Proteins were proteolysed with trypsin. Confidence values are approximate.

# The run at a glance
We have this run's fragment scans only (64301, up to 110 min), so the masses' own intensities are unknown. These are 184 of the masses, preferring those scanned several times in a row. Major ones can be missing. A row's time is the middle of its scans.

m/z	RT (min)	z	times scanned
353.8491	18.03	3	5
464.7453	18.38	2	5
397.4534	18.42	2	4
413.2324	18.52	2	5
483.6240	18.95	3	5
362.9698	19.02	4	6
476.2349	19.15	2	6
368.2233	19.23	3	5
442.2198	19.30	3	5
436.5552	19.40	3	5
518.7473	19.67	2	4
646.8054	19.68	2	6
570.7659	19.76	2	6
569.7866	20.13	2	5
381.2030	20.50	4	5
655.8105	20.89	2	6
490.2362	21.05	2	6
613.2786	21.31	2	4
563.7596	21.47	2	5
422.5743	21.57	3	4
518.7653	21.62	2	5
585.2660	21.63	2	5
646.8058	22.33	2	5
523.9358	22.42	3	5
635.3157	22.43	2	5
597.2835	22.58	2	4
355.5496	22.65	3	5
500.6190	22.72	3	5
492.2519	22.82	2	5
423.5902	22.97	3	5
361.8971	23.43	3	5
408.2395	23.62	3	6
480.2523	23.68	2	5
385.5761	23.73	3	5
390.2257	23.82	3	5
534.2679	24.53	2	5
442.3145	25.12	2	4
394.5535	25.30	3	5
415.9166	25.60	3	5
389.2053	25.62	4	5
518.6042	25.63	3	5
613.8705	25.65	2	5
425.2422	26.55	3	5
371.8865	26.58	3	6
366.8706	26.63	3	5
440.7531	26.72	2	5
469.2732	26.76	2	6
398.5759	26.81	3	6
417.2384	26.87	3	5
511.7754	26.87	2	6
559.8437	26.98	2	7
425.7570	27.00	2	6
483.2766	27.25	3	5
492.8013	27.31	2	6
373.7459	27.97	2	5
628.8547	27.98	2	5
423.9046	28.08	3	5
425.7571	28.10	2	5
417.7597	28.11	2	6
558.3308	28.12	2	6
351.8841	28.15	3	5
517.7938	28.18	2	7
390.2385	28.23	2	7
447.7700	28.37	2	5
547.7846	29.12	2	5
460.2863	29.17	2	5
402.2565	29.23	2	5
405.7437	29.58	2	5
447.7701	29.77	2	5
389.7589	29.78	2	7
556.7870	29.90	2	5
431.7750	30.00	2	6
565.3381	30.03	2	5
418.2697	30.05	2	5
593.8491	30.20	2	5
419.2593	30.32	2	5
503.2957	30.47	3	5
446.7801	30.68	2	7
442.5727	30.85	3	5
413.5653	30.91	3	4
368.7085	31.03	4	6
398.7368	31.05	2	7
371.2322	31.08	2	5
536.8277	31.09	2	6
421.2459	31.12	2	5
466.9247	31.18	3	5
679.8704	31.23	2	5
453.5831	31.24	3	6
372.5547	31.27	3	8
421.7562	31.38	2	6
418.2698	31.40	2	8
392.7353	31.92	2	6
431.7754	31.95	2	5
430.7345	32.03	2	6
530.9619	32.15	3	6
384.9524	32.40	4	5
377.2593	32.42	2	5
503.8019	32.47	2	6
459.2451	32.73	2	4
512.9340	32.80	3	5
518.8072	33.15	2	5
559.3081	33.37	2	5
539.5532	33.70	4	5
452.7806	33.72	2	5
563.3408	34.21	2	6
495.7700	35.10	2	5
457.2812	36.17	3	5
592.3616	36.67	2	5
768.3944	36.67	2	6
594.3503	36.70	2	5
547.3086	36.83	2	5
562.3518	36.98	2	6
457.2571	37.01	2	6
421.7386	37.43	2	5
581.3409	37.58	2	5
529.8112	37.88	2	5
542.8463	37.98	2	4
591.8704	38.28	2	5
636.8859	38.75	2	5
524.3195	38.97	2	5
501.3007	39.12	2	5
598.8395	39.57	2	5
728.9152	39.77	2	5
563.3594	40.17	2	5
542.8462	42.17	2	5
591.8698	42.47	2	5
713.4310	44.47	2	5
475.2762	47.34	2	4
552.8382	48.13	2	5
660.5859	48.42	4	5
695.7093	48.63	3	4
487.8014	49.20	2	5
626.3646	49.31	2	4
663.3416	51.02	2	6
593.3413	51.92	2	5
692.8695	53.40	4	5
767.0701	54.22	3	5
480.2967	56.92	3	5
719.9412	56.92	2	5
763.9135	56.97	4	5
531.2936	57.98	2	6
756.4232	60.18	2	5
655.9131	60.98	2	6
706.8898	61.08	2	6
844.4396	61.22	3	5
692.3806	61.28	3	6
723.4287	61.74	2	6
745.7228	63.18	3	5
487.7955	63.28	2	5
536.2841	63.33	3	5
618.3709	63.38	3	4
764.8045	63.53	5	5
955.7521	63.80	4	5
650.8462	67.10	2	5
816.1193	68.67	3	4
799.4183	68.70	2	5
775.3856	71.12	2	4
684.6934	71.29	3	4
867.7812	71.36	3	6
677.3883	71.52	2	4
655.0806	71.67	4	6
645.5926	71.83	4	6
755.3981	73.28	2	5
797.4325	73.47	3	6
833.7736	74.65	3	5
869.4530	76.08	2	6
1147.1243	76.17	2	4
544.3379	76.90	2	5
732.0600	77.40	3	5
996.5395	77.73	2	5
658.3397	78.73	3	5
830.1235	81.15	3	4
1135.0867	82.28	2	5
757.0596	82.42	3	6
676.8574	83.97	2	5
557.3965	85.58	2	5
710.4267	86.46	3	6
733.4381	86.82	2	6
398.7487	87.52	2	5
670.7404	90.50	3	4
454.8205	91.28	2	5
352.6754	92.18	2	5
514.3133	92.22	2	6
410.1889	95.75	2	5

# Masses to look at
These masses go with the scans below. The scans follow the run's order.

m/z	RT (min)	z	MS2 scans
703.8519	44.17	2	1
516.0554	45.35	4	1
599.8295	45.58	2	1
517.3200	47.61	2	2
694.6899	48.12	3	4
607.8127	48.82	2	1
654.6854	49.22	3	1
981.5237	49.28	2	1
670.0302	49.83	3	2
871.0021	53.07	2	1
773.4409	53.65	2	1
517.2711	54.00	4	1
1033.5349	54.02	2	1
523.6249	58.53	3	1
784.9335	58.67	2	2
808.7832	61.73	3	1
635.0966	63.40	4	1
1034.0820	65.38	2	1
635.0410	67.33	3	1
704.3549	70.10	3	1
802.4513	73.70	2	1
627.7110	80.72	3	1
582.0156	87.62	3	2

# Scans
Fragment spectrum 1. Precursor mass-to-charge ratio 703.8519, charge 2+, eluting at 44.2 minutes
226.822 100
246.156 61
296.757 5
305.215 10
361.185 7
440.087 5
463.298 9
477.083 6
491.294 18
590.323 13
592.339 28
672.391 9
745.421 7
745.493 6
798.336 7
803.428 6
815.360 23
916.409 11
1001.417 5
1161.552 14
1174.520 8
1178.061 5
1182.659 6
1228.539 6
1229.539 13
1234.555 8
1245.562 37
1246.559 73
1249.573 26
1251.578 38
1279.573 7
Fragment assignments:
246.156: y2
361.185: y3
815.360: y7
916.409: y8
491.294: b1
592.339: b2
803.428: b4
1161.552: b7
798.336: y7-NH3
463.298: a1
305.215: whole tag
Rank 1: [TMTpro]-WTPNNEDAR (prob. 99%)

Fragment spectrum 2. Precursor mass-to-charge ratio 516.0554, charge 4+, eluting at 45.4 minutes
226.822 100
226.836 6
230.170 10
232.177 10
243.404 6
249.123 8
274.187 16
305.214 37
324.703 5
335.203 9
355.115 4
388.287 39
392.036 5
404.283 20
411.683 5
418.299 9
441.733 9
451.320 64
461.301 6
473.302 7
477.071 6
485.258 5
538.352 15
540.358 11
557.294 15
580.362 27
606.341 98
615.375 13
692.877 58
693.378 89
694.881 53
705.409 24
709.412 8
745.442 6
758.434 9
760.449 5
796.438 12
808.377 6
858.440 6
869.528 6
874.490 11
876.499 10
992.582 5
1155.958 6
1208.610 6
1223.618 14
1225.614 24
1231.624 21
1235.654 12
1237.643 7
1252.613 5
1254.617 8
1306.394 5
Fragment assignments:
451.320: y1
580.362: y2
796.438: y4
404.283: b1
606.341: b3
705.409: b4
473.302: b2-H2O
305.214: whole tag
Rank 1: [TMTpro]-VSDVQK[TMTpro]SEEK[TMTpro] (prob. 99%)

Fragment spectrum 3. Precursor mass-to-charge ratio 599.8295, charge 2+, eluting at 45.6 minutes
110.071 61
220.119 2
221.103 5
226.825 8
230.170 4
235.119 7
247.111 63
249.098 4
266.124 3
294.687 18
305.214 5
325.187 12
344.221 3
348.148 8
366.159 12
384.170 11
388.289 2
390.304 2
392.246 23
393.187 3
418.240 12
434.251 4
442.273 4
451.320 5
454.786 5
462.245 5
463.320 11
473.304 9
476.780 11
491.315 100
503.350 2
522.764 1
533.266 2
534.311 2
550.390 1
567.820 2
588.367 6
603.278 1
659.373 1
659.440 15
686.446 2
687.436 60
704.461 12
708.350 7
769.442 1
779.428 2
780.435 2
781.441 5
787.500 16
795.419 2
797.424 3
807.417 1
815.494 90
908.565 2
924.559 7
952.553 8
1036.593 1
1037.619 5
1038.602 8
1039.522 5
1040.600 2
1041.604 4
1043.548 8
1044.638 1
Fragment assignments:
247.111: y2
384.170: y3
708.350: y6
807.417: y7
392.246: b1
491.315: b2
588.367: b3
687.436: b4
815.494: b5
952.553: b6
476.780: b6 2+
366.159: y3-H2O
473.304: b2-H2O
463.320: a2
659.440: a4
787.500: a5
924.559: a6
235.119: int. HP
266.124: int. QH
325.187: int. PVQ
462.245: int. PVQH
110.071: imm(H)
305.214: whole tag
Rank 1: [TMTpro]-SVPVQHPM (prob. 95%)

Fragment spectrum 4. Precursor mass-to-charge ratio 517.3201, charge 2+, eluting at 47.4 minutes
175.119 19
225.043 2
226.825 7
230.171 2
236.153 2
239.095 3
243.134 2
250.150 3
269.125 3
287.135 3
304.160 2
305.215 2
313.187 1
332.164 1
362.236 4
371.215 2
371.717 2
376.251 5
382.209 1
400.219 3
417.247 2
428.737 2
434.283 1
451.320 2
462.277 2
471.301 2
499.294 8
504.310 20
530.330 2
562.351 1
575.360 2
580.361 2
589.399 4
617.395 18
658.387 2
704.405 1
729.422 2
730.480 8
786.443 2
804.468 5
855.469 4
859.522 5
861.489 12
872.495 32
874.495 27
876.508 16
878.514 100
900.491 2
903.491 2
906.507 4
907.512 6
Fragment assignments:
175.119: y1
304.160: y2
417.247: y3
658.387: y6
376.251: b1
617.395: b4
730.480: b5
859.522: b6
287.135: y2-NH3
400.219: y3-NH3
589.399: a4
305.215: whole tag
Rank 1: [TMTpro]-ALGALER (prob. 45%); alternatively another sequence or form (prob. 55%)

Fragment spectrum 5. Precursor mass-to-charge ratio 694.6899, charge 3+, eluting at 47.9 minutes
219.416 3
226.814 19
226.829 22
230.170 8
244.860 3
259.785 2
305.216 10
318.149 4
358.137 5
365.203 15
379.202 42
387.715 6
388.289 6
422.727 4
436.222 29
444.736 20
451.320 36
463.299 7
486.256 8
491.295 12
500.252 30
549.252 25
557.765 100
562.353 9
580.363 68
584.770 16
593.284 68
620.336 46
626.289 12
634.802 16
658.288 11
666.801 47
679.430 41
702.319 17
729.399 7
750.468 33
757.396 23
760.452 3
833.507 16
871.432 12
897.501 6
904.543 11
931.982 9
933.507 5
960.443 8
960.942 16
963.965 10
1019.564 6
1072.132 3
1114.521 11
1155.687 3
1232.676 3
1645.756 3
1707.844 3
Fragment assignments:
451.320: y1
580.363: y2
679.430: y3
750.468: y4
897.501: y5
491.295: b1
620.336: b2
757.396: b3
379.202: b3 2+
871.432: b4
436.222: b4 2+
500.252: b5 2+
1114.521: b6
557.765: b6 2+
593.284: b7 2+
666.801: b8 2+
702.319: b9 2+
562.353: y2-H2O
833.507: y5-CH4SO
904.543: y6-CH4SO
1019.564: y7-CH4SO
549.252: b6-NH3 2+
584.770: b7-NH3 2+
658.288: b8-NH3 2+
463.299: a1
729.399: a3
318.149: int. M[Oxidation]AV
358.137: int. NQD
305.216: whole tag
Rank 1: [TMTpro]-WEHNQDAM[Oxidation]AVEK[TMTpro] (prob. 99%)

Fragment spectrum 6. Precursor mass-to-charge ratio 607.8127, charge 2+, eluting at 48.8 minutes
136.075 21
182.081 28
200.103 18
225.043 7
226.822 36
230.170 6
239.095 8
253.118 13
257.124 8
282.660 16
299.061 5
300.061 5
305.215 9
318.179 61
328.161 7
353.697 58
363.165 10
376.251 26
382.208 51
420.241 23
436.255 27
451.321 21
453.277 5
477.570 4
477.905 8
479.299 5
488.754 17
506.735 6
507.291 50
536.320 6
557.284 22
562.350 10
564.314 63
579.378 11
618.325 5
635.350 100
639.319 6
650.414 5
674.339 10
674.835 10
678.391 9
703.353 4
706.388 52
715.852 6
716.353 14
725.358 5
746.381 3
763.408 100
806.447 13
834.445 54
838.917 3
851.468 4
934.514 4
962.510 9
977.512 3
Fragment assignments:
182.081: y1
253.118: y2
436.255: b1
564.314: b2
635.350: b3
706.388: b4
763.408: b5
834.445: b6
962.510: b7
363.165: y3-H2O
618.325: b3-NH3
746.381: b5-NH3
536.320: a2
678.391: a4
806.447: a6
934.514: a7
200.103: int. QA
257.124: int. GAQ
328.161: int. QAAG
136.075: imm(Y)
305.215: whole tag
Rank 1: [TMTpro]-MQAAGAQAY (prob. 99%)

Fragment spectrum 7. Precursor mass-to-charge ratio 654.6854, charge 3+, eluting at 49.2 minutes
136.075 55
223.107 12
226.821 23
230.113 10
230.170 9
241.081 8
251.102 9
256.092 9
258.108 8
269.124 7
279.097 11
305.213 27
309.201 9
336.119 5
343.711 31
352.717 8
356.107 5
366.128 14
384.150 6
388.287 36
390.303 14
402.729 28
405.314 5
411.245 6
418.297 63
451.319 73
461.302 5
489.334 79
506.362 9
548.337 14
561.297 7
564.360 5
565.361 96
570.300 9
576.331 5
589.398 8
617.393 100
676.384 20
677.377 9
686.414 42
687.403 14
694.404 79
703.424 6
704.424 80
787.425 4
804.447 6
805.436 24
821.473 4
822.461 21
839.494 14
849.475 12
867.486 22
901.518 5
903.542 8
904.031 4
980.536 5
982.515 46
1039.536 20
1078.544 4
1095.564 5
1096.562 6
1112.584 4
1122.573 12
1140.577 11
Fragment assignments:
451.319: y1
565.361: y2
694.404: y3
822.461: y4
980.536: y6
1095.564: y7
418.297: b1
489.334: b2
617.393: b3
704.424: b4
867.486: b5
982.515: b6
1039.536: b7
1140.577: b8
548.337: y2-NH3
677.377: y3-NH3
804.447: y4-H2O
805.436: y4-NH3
402.729: y4-H2O 2+
686.414: b4-H2O
687.403: b4-NH3
849.475: b5-H2O
1122.573: b8-H2O
390.303: a1
589.398: a3
839.494: a5
1112.584: a8
223.107: int. SY-CO
230.113: int. TQ
251.102: int. SY
258.108: int. QE
279.097: int. YD
336.119: int. YDG
366.128: int. SYD
136.075: imm(Y)
305.213: whole tag
1096.562: y7 iso1
Rank 1: [TMTpro]-LAQSYDGTQENK[TMTpro] (prob. 99%)

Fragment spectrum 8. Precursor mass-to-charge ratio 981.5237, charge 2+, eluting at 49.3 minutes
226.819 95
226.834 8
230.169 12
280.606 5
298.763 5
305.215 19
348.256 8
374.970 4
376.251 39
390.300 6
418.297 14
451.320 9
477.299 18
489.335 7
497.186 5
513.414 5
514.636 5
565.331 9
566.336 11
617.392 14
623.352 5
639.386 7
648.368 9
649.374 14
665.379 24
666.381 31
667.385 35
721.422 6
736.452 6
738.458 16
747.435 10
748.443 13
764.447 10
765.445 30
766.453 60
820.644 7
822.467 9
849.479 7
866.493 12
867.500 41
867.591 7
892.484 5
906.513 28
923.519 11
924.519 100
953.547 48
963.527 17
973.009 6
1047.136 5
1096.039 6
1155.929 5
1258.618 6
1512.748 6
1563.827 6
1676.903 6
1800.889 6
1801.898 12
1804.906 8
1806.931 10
Same neutral mass as scan 7, in a different charge state and at about the same time. Shared peaks include scan 7's b1, b2, b3, b5, y1 and y4.
Fragment assignments:
451.320: y1
822.467: y4
923.519: y5
1258.618: y8
418.297: b1
489.335: b2
617.392: b3
867.500: b5
849.479: b5-H2O
390.300: a1
973.009: precursor-NH3 2+
305.215: whole tag
Rank 1: [TMTpro]-LAQSYDGTQENK[TMTpro] (prob. 90%)

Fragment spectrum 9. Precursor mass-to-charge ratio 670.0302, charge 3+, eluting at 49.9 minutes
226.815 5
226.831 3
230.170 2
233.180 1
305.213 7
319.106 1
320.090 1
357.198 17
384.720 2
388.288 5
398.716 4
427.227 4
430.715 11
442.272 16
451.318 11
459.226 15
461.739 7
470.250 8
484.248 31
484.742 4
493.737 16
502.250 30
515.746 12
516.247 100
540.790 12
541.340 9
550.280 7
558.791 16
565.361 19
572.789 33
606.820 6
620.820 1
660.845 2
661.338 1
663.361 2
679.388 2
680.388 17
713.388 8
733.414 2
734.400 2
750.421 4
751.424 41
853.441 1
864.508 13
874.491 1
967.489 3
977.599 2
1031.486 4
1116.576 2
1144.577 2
Fragment assignments:
451.318: y1
565.361: y2
680.388: y3
751.424: y4
864.508: y5
977.599: y6
442.272: b1
541.340: b2
713.388: b4
357.198: b4 2+
430.715: b5 2+
459.226: b6 2+
1031.486: b7
516.247: b7 2+
1144.577: b8
572.789: b8 2+
663.361: y3-NH3
733.414: y4-H2O
734.400: y4-NH3
853.441: b6-CH4SO
967.489: b7-CH4SO
620.820: b9-NH3 2+
1116.576: a8
319.106: int. M[Oxidation]GN
320.090: int. GDM[Oxidation]
305.213: whole tag
Rank 1: [TMTpro]-HVGDM[Oxidation]GNLIADNK[TMTpro] (prob. 99%)

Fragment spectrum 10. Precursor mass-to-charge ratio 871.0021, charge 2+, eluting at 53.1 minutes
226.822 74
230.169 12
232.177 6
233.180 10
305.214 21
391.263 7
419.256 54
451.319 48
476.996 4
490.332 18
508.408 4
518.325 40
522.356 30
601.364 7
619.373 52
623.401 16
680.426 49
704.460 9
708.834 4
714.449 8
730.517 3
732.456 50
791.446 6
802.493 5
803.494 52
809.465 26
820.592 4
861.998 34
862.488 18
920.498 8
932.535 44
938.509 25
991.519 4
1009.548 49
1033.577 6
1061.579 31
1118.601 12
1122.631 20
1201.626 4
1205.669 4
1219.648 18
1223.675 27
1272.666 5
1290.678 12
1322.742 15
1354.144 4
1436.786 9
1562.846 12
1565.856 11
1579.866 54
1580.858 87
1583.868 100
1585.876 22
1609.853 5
Fragment assignments:
451.319: y1
522.356: y2
623.401: y3
680.426: y4
809.465: y5
938.509: y6
1009.548: y7
1122.631: y8
1223.675: y9
1322.742: y10
419.256: b1
518.325: b2
619.373: b3
732.456: b4
803.494: b5
932.535: b6
1061.579: b7
1118.601: b8
1219.648: b9
1290.678: b10
920.498: y6-H2O
1205.669: y9-H2O
601.364: b3-H2O
714.449: b4-H2O
1201.626: b9-H2O
1272.666: b10-H2O
391.263: a1
490.332: a2
704.460: a4
1033.577: a7
861.998: precursor-H2O 2+
862.488: precursor-NH3 2+
305.214: whole tag
Rank 1: [TMTpro]-NVTLAEEGTAK[TMTpro] (prob. 99%)

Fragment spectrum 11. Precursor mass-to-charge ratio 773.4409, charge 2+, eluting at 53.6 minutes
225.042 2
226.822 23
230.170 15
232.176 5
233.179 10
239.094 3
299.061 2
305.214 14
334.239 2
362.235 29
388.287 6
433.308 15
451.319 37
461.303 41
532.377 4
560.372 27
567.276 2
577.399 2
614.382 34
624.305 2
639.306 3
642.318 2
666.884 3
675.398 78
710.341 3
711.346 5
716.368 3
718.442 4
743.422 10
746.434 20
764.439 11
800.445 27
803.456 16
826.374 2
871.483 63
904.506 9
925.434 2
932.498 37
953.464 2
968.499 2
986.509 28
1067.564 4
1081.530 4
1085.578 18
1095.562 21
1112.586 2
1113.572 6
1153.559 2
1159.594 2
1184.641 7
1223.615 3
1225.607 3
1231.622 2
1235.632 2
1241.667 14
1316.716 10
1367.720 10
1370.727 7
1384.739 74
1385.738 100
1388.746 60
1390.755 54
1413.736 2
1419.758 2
Fragment assignments:
451.319: y1
614.382: y2
743.422: y3
800.445: y4
871.483: y5
986.509: y6
1085.578: y7
1184.641: y8
362.235: b1
461.303: b2
560.372: b3
675.398: b4
746.434: b5
803.456: b6
932.498: b7
1095.562: b8
968.499: y6-H2O
1067.564: y7-H2O
334.239: a1
433.308: a2
532.377: a3
718.442: a5
904.506: a7
764.439: precursor-H2O 2+
305.214: whole tag
Rank 1: [TMTpro]-GVVDAGEYK[TMTpro] (prob. 99%)

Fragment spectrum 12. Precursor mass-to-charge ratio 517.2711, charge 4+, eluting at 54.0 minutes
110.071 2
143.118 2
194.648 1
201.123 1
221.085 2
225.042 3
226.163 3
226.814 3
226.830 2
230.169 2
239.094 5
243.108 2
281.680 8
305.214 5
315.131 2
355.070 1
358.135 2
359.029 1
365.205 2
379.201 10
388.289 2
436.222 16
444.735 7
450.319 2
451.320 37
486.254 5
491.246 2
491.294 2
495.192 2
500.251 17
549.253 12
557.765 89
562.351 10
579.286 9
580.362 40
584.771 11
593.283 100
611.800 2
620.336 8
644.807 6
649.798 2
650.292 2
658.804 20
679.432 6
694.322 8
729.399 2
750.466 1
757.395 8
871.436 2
Compared with scan 5, the neutral mass is about 15.99 Da lighter. Shared peaks include scan 5's b4 2+, b5 2+, b6 2+, b7 2+, y1, y2, y3 and y4. Shifted by that mass, divided by the ion's charge: scan 5's b8 2+ to 658.804, b9 2+ to 694.322.
Fragment assignments:
451.320: y1
226.163: y1 2+
580.362: y2
679.432: y3
750.466: y4
491.294: b1
620.336: b2
757.395: b3
379.201: b3 2+
871.436: b4
436.222: b4 2+
500.251: b5 2+
557.765: b6 2+
593.283: b7 2+
658.804: b8 2+
694.322: b9 2+
562.351: y2-H2O
281.680: y2-H2O 2+
491.246: b5-H2O 2+
549.253: b6-NH3 2+
584.771: b7-NH3 2+
649.798: b8-H2O 2+
650.292: b8-NH3 2+
729.399: a3
243.108: int. NQ
315.131: int. QDA
358.135: int. NQD
495.192: int. HNQD
110.071: imm(H)
305.214: whole tag
Rank 1: [TMTpro]-WEHNQDAMAVEK[TMTpro] (prob. 99%)

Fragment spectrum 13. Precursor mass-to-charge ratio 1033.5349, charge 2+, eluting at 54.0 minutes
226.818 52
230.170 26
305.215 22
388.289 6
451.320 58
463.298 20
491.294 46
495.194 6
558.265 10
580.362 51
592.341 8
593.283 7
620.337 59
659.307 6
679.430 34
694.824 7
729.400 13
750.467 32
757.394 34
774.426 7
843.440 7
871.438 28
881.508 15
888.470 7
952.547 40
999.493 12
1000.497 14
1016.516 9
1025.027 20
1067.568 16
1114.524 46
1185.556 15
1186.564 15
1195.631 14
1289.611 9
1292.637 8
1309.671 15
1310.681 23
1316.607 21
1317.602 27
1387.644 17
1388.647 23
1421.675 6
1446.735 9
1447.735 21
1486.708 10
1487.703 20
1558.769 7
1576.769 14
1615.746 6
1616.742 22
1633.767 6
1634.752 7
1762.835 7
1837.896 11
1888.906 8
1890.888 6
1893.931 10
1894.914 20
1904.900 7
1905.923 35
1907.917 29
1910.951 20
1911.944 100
Same neutral mass as scan 12, at another charge and at about the same time. Recurring here: scan 12's b2, b3, b4, b7 2+, y1, y2, y3 and y4.
Fragment assignments:
451.320: y1
580.362: y2
679.430: y3
750.467: y4
881.508: y5
952.547: y6
1067.568: y7
1195.631: y8
1309.671: y9
1446.735: y10
491.294: b1
620.337: b2
757.394: b3
871.438: b4
999.493: b5
1114.524: b6
1185.556: b7
593.283: b7 2+
1316.607: b8
1387.644: b9
1486.708: b10
1615.746: b11
1292.637: y9-NH3
463.298: a1
592.341: a2
729.400: a3
843.440: a4
1025.027: precursor-NH3 2+
495.194: int. HNQD
305.215: whole tag
1000.497: b5 iso1
1186.564: b7 iso1
1310.681: y9 iso1
1317.602: b8 iso1
1388.647: b9 iso1
Rank 1: [TMTpro]-WEHNQDAMAVEK[TMTpro] (prob. 99%)

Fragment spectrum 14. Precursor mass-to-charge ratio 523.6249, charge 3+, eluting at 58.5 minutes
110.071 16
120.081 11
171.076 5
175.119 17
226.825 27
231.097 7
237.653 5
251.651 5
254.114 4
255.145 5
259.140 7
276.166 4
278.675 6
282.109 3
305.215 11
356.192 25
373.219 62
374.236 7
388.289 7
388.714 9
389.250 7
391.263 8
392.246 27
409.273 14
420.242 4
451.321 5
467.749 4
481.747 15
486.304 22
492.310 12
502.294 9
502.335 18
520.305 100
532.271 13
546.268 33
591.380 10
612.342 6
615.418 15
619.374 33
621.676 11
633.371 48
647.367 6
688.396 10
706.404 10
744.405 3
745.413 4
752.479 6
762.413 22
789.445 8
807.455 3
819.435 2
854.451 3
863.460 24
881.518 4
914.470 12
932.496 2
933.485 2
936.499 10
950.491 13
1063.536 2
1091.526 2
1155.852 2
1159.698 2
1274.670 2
Fragment assignments:
175.119: y1
276.166: y2
373.219: y3
486.304: y4
633.371: y5
762.413: y6
863.460: y7
950.491: y8
392.246: b1
520.305: b2
619.374: b3
706.404: b4
807.455: b5
936.499: b6
259.140: y2-NH3
356.192: y3-NH3
744.405: y6-H2O
502.294: b2-H2O
688.396: b4-H2O
789.445: b5-H2O
492.310: a2
591.380: a3
231.097: int. TE
120.081: imm(F)
305.215: whole tag
Rank 1: [TMTpro]-SQVSTEFIPTR (prob. 99%)

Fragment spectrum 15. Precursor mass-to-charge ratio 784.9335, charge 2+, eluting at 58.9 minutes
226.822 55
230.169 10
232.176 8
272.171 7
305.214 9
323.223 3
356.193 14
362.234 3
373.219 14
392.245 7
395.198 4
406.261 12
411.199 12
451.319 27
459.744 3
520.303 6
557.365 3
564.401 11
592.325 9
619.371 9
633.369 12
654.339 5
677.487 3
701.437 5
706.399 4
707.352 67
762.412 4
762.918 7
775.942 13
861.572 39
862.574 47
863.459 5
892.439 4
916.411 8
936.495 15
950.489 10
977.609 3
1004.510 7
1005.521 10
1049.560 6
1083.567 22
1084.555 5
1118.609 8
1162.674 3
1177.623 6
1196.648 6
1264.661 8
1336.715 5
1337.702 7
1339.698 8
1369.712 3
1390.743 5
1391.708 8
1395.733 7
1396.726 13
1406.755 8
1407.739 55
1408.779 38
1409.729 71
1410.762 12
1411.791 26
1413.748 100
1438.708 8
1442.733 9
The same neutral mass as scan 14, in a different charge state and at about the same time. Shared peaks include scan 14's b3, b4, b6, y3, y5, y6, y7 and y8.
Fragment assignments:
373.219: y3
633.369: y5
762.412: y6
863.459: y7
950.489: y8
1049.560: y9
1177.623: y10
392.245: b1
520.303: b2
619.371: b3
706.399: b4
936.495: b6
1083.567: b7
1196.648: b8
356.193: y3-NH3
305.214: whole tag
Rank 1: [TMTpro]-SQVSTEFIPTR (prob. 99%)
Likely interfering peptide: [TMTpro]-TGEDPSLLK[TMTpro]/2 at m/z 784.46, with y1 451.319, y2 564.401, b3 592.325, y3 677.487, b4 707.352, y5 861.572

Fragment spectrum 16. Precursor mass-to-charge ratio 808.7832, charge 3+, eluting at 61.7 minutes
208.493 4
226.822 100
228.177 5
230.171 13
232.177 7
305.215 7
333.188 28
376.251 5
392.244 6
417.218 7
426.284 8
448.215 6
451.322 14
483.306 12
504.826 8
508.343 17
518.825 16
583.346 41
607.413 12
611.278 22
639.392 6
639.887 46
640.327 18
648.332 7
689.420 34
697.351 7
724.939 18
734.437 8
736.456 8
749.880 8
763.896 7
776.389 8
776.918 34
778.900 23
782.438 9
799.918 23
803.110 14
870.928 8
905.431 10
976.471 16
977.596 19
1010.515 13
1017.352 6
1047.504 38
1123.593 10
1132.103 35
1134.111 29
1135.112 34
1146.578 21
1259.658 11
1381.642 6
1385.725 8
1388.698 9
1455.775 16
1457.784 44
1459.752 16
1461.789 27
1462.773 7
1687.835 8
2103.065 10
Fragment assignments:
333.188: y3
448.215: y4
648.332: y6
776.389: y7
905.431: y8
976.471: y9
1047.504: y10
1146.578: y11
1259.658: y12
1388.698: y13
1459.752: y14
1687.835: y16
426.284: b2 2+
483.306: b3 2+
518.825: b4 2+
583.346: b5 2+
639.887: b6 2+
689.420: b7 2+
724.939: b8 2+
803.110: precursor-NH3 3+
305.215: whole tag
Rank 1: [TMTpro]-K[TMTpro]NNAELVAAEQSLDSAR (prob. 99%)

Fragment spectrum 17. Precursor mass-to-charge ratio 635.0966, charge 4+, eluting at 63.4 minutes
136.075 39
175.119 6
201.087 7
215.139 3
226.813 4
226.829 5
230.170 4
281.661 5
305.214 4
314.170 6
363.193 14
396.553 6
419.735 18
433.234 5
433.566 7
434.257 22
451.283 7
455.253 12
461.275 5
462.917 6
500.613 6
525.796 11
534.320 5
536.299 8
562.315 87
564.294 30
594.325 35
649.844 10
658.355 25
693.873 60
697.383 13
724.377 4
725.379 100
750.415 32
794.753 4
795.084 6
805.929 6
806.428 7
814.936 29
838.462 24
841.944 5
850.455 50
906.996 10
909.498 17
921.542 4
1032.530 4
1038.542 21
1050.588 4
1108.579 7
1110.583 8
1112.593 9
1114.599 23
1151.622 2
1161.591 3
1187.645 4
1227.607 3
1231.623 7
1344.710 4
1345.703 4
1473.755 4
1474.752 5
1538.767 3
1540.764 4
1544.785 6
Fragment assignments:
175.119: y1
921.542: y5
461.275: y5 2+
1050.588: y6
525.796: y6 2+
1187.645: y7
594.325: y7 2+
396.553: y7 3+
658.355: y8 2+
693.873: y9 2+
462.917: y9 3+
750.415: y10 2+
500.613: y10 3+
814.936: y11 2+
850.455: y12 2+
906.996: y13 2+
434.257: b1
562.315: b2
725.379: b3
838.462: b4
909.498: b5
1038.542: b6
1151.622: b7
649.844: y8-NH3 2+
805.929: y11-H2O 2+
806.428: y11-NH3 2+
841.944: y12-NH3 2+
534.320: a2
697.383: a3
201.087: int. AE
314.170: int. LAE
136.075: imm(Y)
305.214: whole tag
Rank 1: [TMTpro]-EQYLAELAQHEQEGK[TMTpro]R (prob. 99%)

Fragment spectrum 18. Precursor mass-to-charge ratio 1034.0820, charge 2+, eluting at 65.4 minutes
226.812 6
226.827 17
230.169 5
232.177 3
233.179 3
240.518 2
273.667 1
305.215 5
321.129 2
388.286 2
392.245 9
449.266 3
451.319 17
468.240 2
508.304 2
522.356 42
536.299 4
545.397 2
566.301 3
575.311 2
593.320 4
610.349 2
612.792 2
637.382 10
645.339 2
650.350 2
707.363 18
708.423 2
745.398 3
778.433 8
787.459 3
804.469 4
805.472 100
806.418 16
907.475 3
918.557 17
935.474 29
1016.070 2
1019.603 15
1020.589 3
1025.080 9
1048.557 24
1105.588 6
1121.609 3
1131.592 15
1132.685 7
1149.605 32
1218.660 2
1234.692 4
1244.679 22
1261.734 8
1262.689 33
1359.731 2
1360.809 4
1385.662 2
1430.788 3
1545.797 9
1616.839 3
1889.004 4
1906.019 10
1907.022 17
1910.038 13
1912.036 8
Fragment assignments:
451.319: y1
522.356: y2
637.382: y3
708.423: y4
805.472: y5
918.557: y6
1019.603: y7
1132.685: y8
1261.734: y9
1360.809: y10
392.245: b1
449.266: b2
536.299: b3
593.320: b4
707.363: b5
935.474: b7
1048.557: b8
1149.605: b9
1262.689: b10
1359.731: b11
1430.788: b12
1545.797: b13
1616.839: b14
787.459: y5-H2O
575.311: b4-H2O
1131.592: b9-H2O
1244.679: b10-H2O
508.304: a3
907.475: a7
1121.609: a9
1234.692: a10
1025.080: precursor-H2O 2+
305.215: whole tag
Rank 1: [TMTpro]-SGSGNVELTLPADAK[TMTpro] (prob. 99%)

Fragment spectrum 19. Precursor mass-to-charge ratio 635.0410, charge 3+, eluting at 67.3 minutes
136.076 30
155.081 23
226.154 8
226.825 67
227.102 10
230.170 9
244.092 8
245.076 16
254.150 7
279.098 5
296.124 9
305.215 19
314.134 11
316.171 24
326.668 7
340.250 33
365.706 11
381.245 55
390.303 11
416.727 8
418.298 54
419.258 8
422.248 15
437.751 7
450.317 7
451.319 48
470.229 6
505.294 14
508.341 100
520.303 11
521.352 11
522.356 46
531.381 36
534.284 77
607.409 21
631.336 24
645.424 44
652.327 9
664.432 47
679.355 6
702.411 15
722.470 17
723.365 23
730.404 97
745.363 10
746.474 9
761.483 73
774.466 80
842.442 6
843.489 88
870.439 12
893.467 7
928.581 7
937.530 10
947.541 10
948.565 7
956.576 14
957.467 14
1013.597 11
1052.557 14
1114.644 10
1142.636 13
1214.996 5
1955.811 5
Fragment assignments:
451.319: y1
508.341: y2
607.409: y3
664.432: y4
761.483: y5
381.245: y5 2+
947.541: y7
419.258: b1
534.284: b2
631.336: b3
730.404: b4
843.489: b5
956.576: b6
1013.597: b7
1142.636: b8
702.411: a4
928.581: a6
1114.644: a8
155.081: int. PG
227.102: int. EP
254.150: int. PGV
305.215: whole tag
Rank 1: [TMTpro]-NN[Deamidated]PVLIGEPGVGK[TMTpro] (prob. 95%); alternatively [TMTpro]-N[Deamidated]NPVLIGEPGVGK[TMTpro] (prob. 5%)

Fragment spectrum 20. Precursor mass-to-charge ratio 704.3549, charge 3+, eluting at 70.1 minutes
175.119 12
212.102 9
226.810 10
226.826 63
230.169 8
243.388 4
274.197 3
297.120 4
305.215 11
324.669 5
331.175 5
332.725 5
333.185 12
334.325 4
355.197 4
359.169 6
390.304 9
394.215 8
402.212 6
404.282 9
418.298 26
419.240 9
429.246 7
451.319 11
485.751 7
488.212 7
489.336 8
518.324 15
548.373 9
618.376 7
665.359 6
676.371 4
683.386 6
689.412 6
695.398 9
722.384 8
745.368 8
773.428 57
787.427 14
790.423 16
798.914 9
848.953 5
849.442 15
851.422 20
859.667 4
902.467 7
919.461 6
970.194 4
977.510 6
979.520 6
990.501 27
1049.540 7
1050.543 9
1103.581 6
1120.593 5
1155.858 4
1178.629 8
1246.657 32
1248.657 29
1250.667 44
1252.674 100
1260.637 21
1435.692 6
Fragment assignments:
175.119: y1
419.240: y3
676.371: y6
773.428: y7
902.467: y8
1049.540: y9
1260.637: y11
404.282: b1
518.324: b2
665.359: b3
722.384: b4
851.422: b5
1435.692: b10
402.212: y3-NH3
787.427: b5-CH4SO
355.197: int. PSAV
359.169: int. PNF
488.212: int. EPNF
305.215: whole tag
1050.543: y9 iso1
Rank 1: [TMTpro]-VNM[Oxidation]GEPNFEPSAVPFR (prob. 99%)

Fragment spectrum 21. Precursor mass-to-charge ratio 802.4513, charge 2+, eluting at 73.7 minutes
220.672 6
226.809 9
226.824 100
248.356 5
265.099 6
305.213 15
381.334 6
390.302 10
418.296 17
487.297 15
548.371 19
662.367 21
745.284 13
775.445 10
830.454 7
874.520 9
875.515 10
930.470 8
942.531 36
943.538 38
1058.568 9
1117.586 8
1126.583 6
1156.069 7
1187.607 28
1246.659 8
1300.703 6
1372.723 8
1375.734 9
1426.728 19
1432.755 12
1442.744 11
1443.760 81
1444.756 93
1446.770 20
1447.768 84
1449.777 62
Fragment assignments:
487.297: y4
942.531: y8
418.296: b1
662.367: b3
775.445: b4
874.520: b5
1117.586: b7
390.302: a1
305.213: whole tag
875.515: b5 iso1
943.538: y8 iso1
Rank 1: [TMTpro]-IEDLVNEQIAR (prob. 80%); alternatively another sequence or form (prob. 20%)

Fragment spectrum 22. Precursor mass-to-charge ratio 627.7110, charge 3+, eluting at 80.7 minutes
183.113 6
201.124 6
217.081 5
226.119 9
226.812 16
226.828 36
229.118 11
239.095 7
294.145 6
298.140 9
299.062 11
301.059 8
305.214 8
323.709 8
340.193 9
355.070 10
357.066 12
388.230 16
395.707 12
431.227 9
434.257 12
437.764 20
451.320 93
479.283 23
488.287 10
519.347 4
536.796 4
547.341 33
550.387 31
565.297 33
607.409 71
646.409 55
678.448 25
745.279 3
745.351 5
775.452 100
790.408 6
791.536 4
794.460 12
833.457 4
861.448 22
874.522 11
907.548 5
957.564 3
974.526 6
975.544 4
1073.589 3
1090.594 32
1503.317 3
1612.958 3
Fragment assignments:
451.320: y1
550.387: y2
607.409: y3
678.448: y4
791.536: y5
434.257: b1
547.341: b2
646.409: b3
775.452: b4
874.522: b5
1090.594: b7
957.564: b6-H2O
519.347: a2
183.113: int. VT-H2O
201.124: int. VT
217.081: int. TD
229.118: int. VE
305.214: whole tag
Rank 1: [TMTpro]-EIVEVTDLAGVK[TMTpro] (prob. 99%)

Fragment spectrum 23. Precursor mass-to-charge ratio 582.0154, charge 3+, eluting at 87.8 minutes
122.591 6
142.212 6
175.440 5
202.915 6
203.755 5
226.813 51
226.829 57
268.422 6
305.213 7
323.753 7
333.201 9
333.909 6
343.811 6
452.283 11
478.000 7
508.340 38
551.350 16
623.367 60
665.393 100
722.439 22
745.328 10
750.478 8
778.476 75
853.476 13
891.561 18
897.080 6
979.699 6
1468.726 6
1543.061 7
Fragment assignments:
508.340: y2
623.367: y3
722.439: y4
853.476: y5
452.283: b1
551.350: b2
665.393: b3
778.476: b4
891.561: b5
750.478: a4
305.213: whole tag
Rank 1: [TMTpro]-FVNILMVDGK[TMTpro] (prob. 99%)

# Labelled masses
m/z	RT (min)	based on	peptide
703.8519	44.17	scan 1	[TMTpro]-WTPNNEDAR
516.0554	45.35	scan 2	[TMTpro]-VSDVQK[TMTpro]SEEK[TMTpro]
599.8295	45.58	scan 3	[TMTpro]-SVPVQHPM
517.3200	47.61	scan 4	[TMTpro]-ALGALER (only a guess)
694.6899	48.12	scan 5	[TMTpro]-WEHNQDAM[Oxidation]AVEK[TMTpro]
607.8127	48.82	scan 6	[TMTpro]-MQAAGAQAY
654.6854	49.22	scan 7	[TMTpro]-LAQSYDGTQENK[TMTpro]
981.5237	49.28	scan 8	[TMTpro]-LAQSYDGTQENK[TMTpro]
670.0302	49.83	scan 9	[TMTpro]-HVGDM[Oxidation]GNLIADNK[TMTpro]
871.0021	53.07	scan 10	[TMTpro]-NVTLAEEGTAK[TMTpro]
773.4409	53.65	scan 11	[TMTpro]-GVVDAGEYK[TMTpro]
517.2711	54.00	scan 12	[TMTpro]-WEHNQDAMAVEK[TMTpro]
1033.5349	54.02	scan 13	[TMTpro]-WEHNQDAMAVEK[TMTpro]
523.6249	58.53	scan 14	[TMTpro]-SQVSTEFIPTR
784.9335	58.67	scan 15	[TMTpro]-SQVSTEFIPTR
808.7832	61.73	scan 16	[TMTpro]-K[TMTpro]NNAELVAAEQSLDSAR
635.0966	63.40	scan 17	[TMTpro]-EQYLAELAQHEQEGK[TMTpro]R
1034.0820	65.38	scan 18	[TMTpro]-SGSGNVELTLPADAK[TMTpro]
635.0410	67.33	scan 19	[TMTpro]-NN[Deamidated]PVLIGEPGVGK[TMTpro] (site uncertain)
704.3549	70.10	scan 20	[TMTpro]-VNM[Oxidation]GEPNFEPSAVPFR
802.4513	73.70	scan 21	[TMTpro]-IEDLVNEQIAR (uncertain)
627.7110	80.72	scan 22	[TMTpro]-EIVEVTDLAGVK[TMTpro]
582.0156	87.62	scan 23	[TMTpro]-FVNILMVDGK[TMTpro]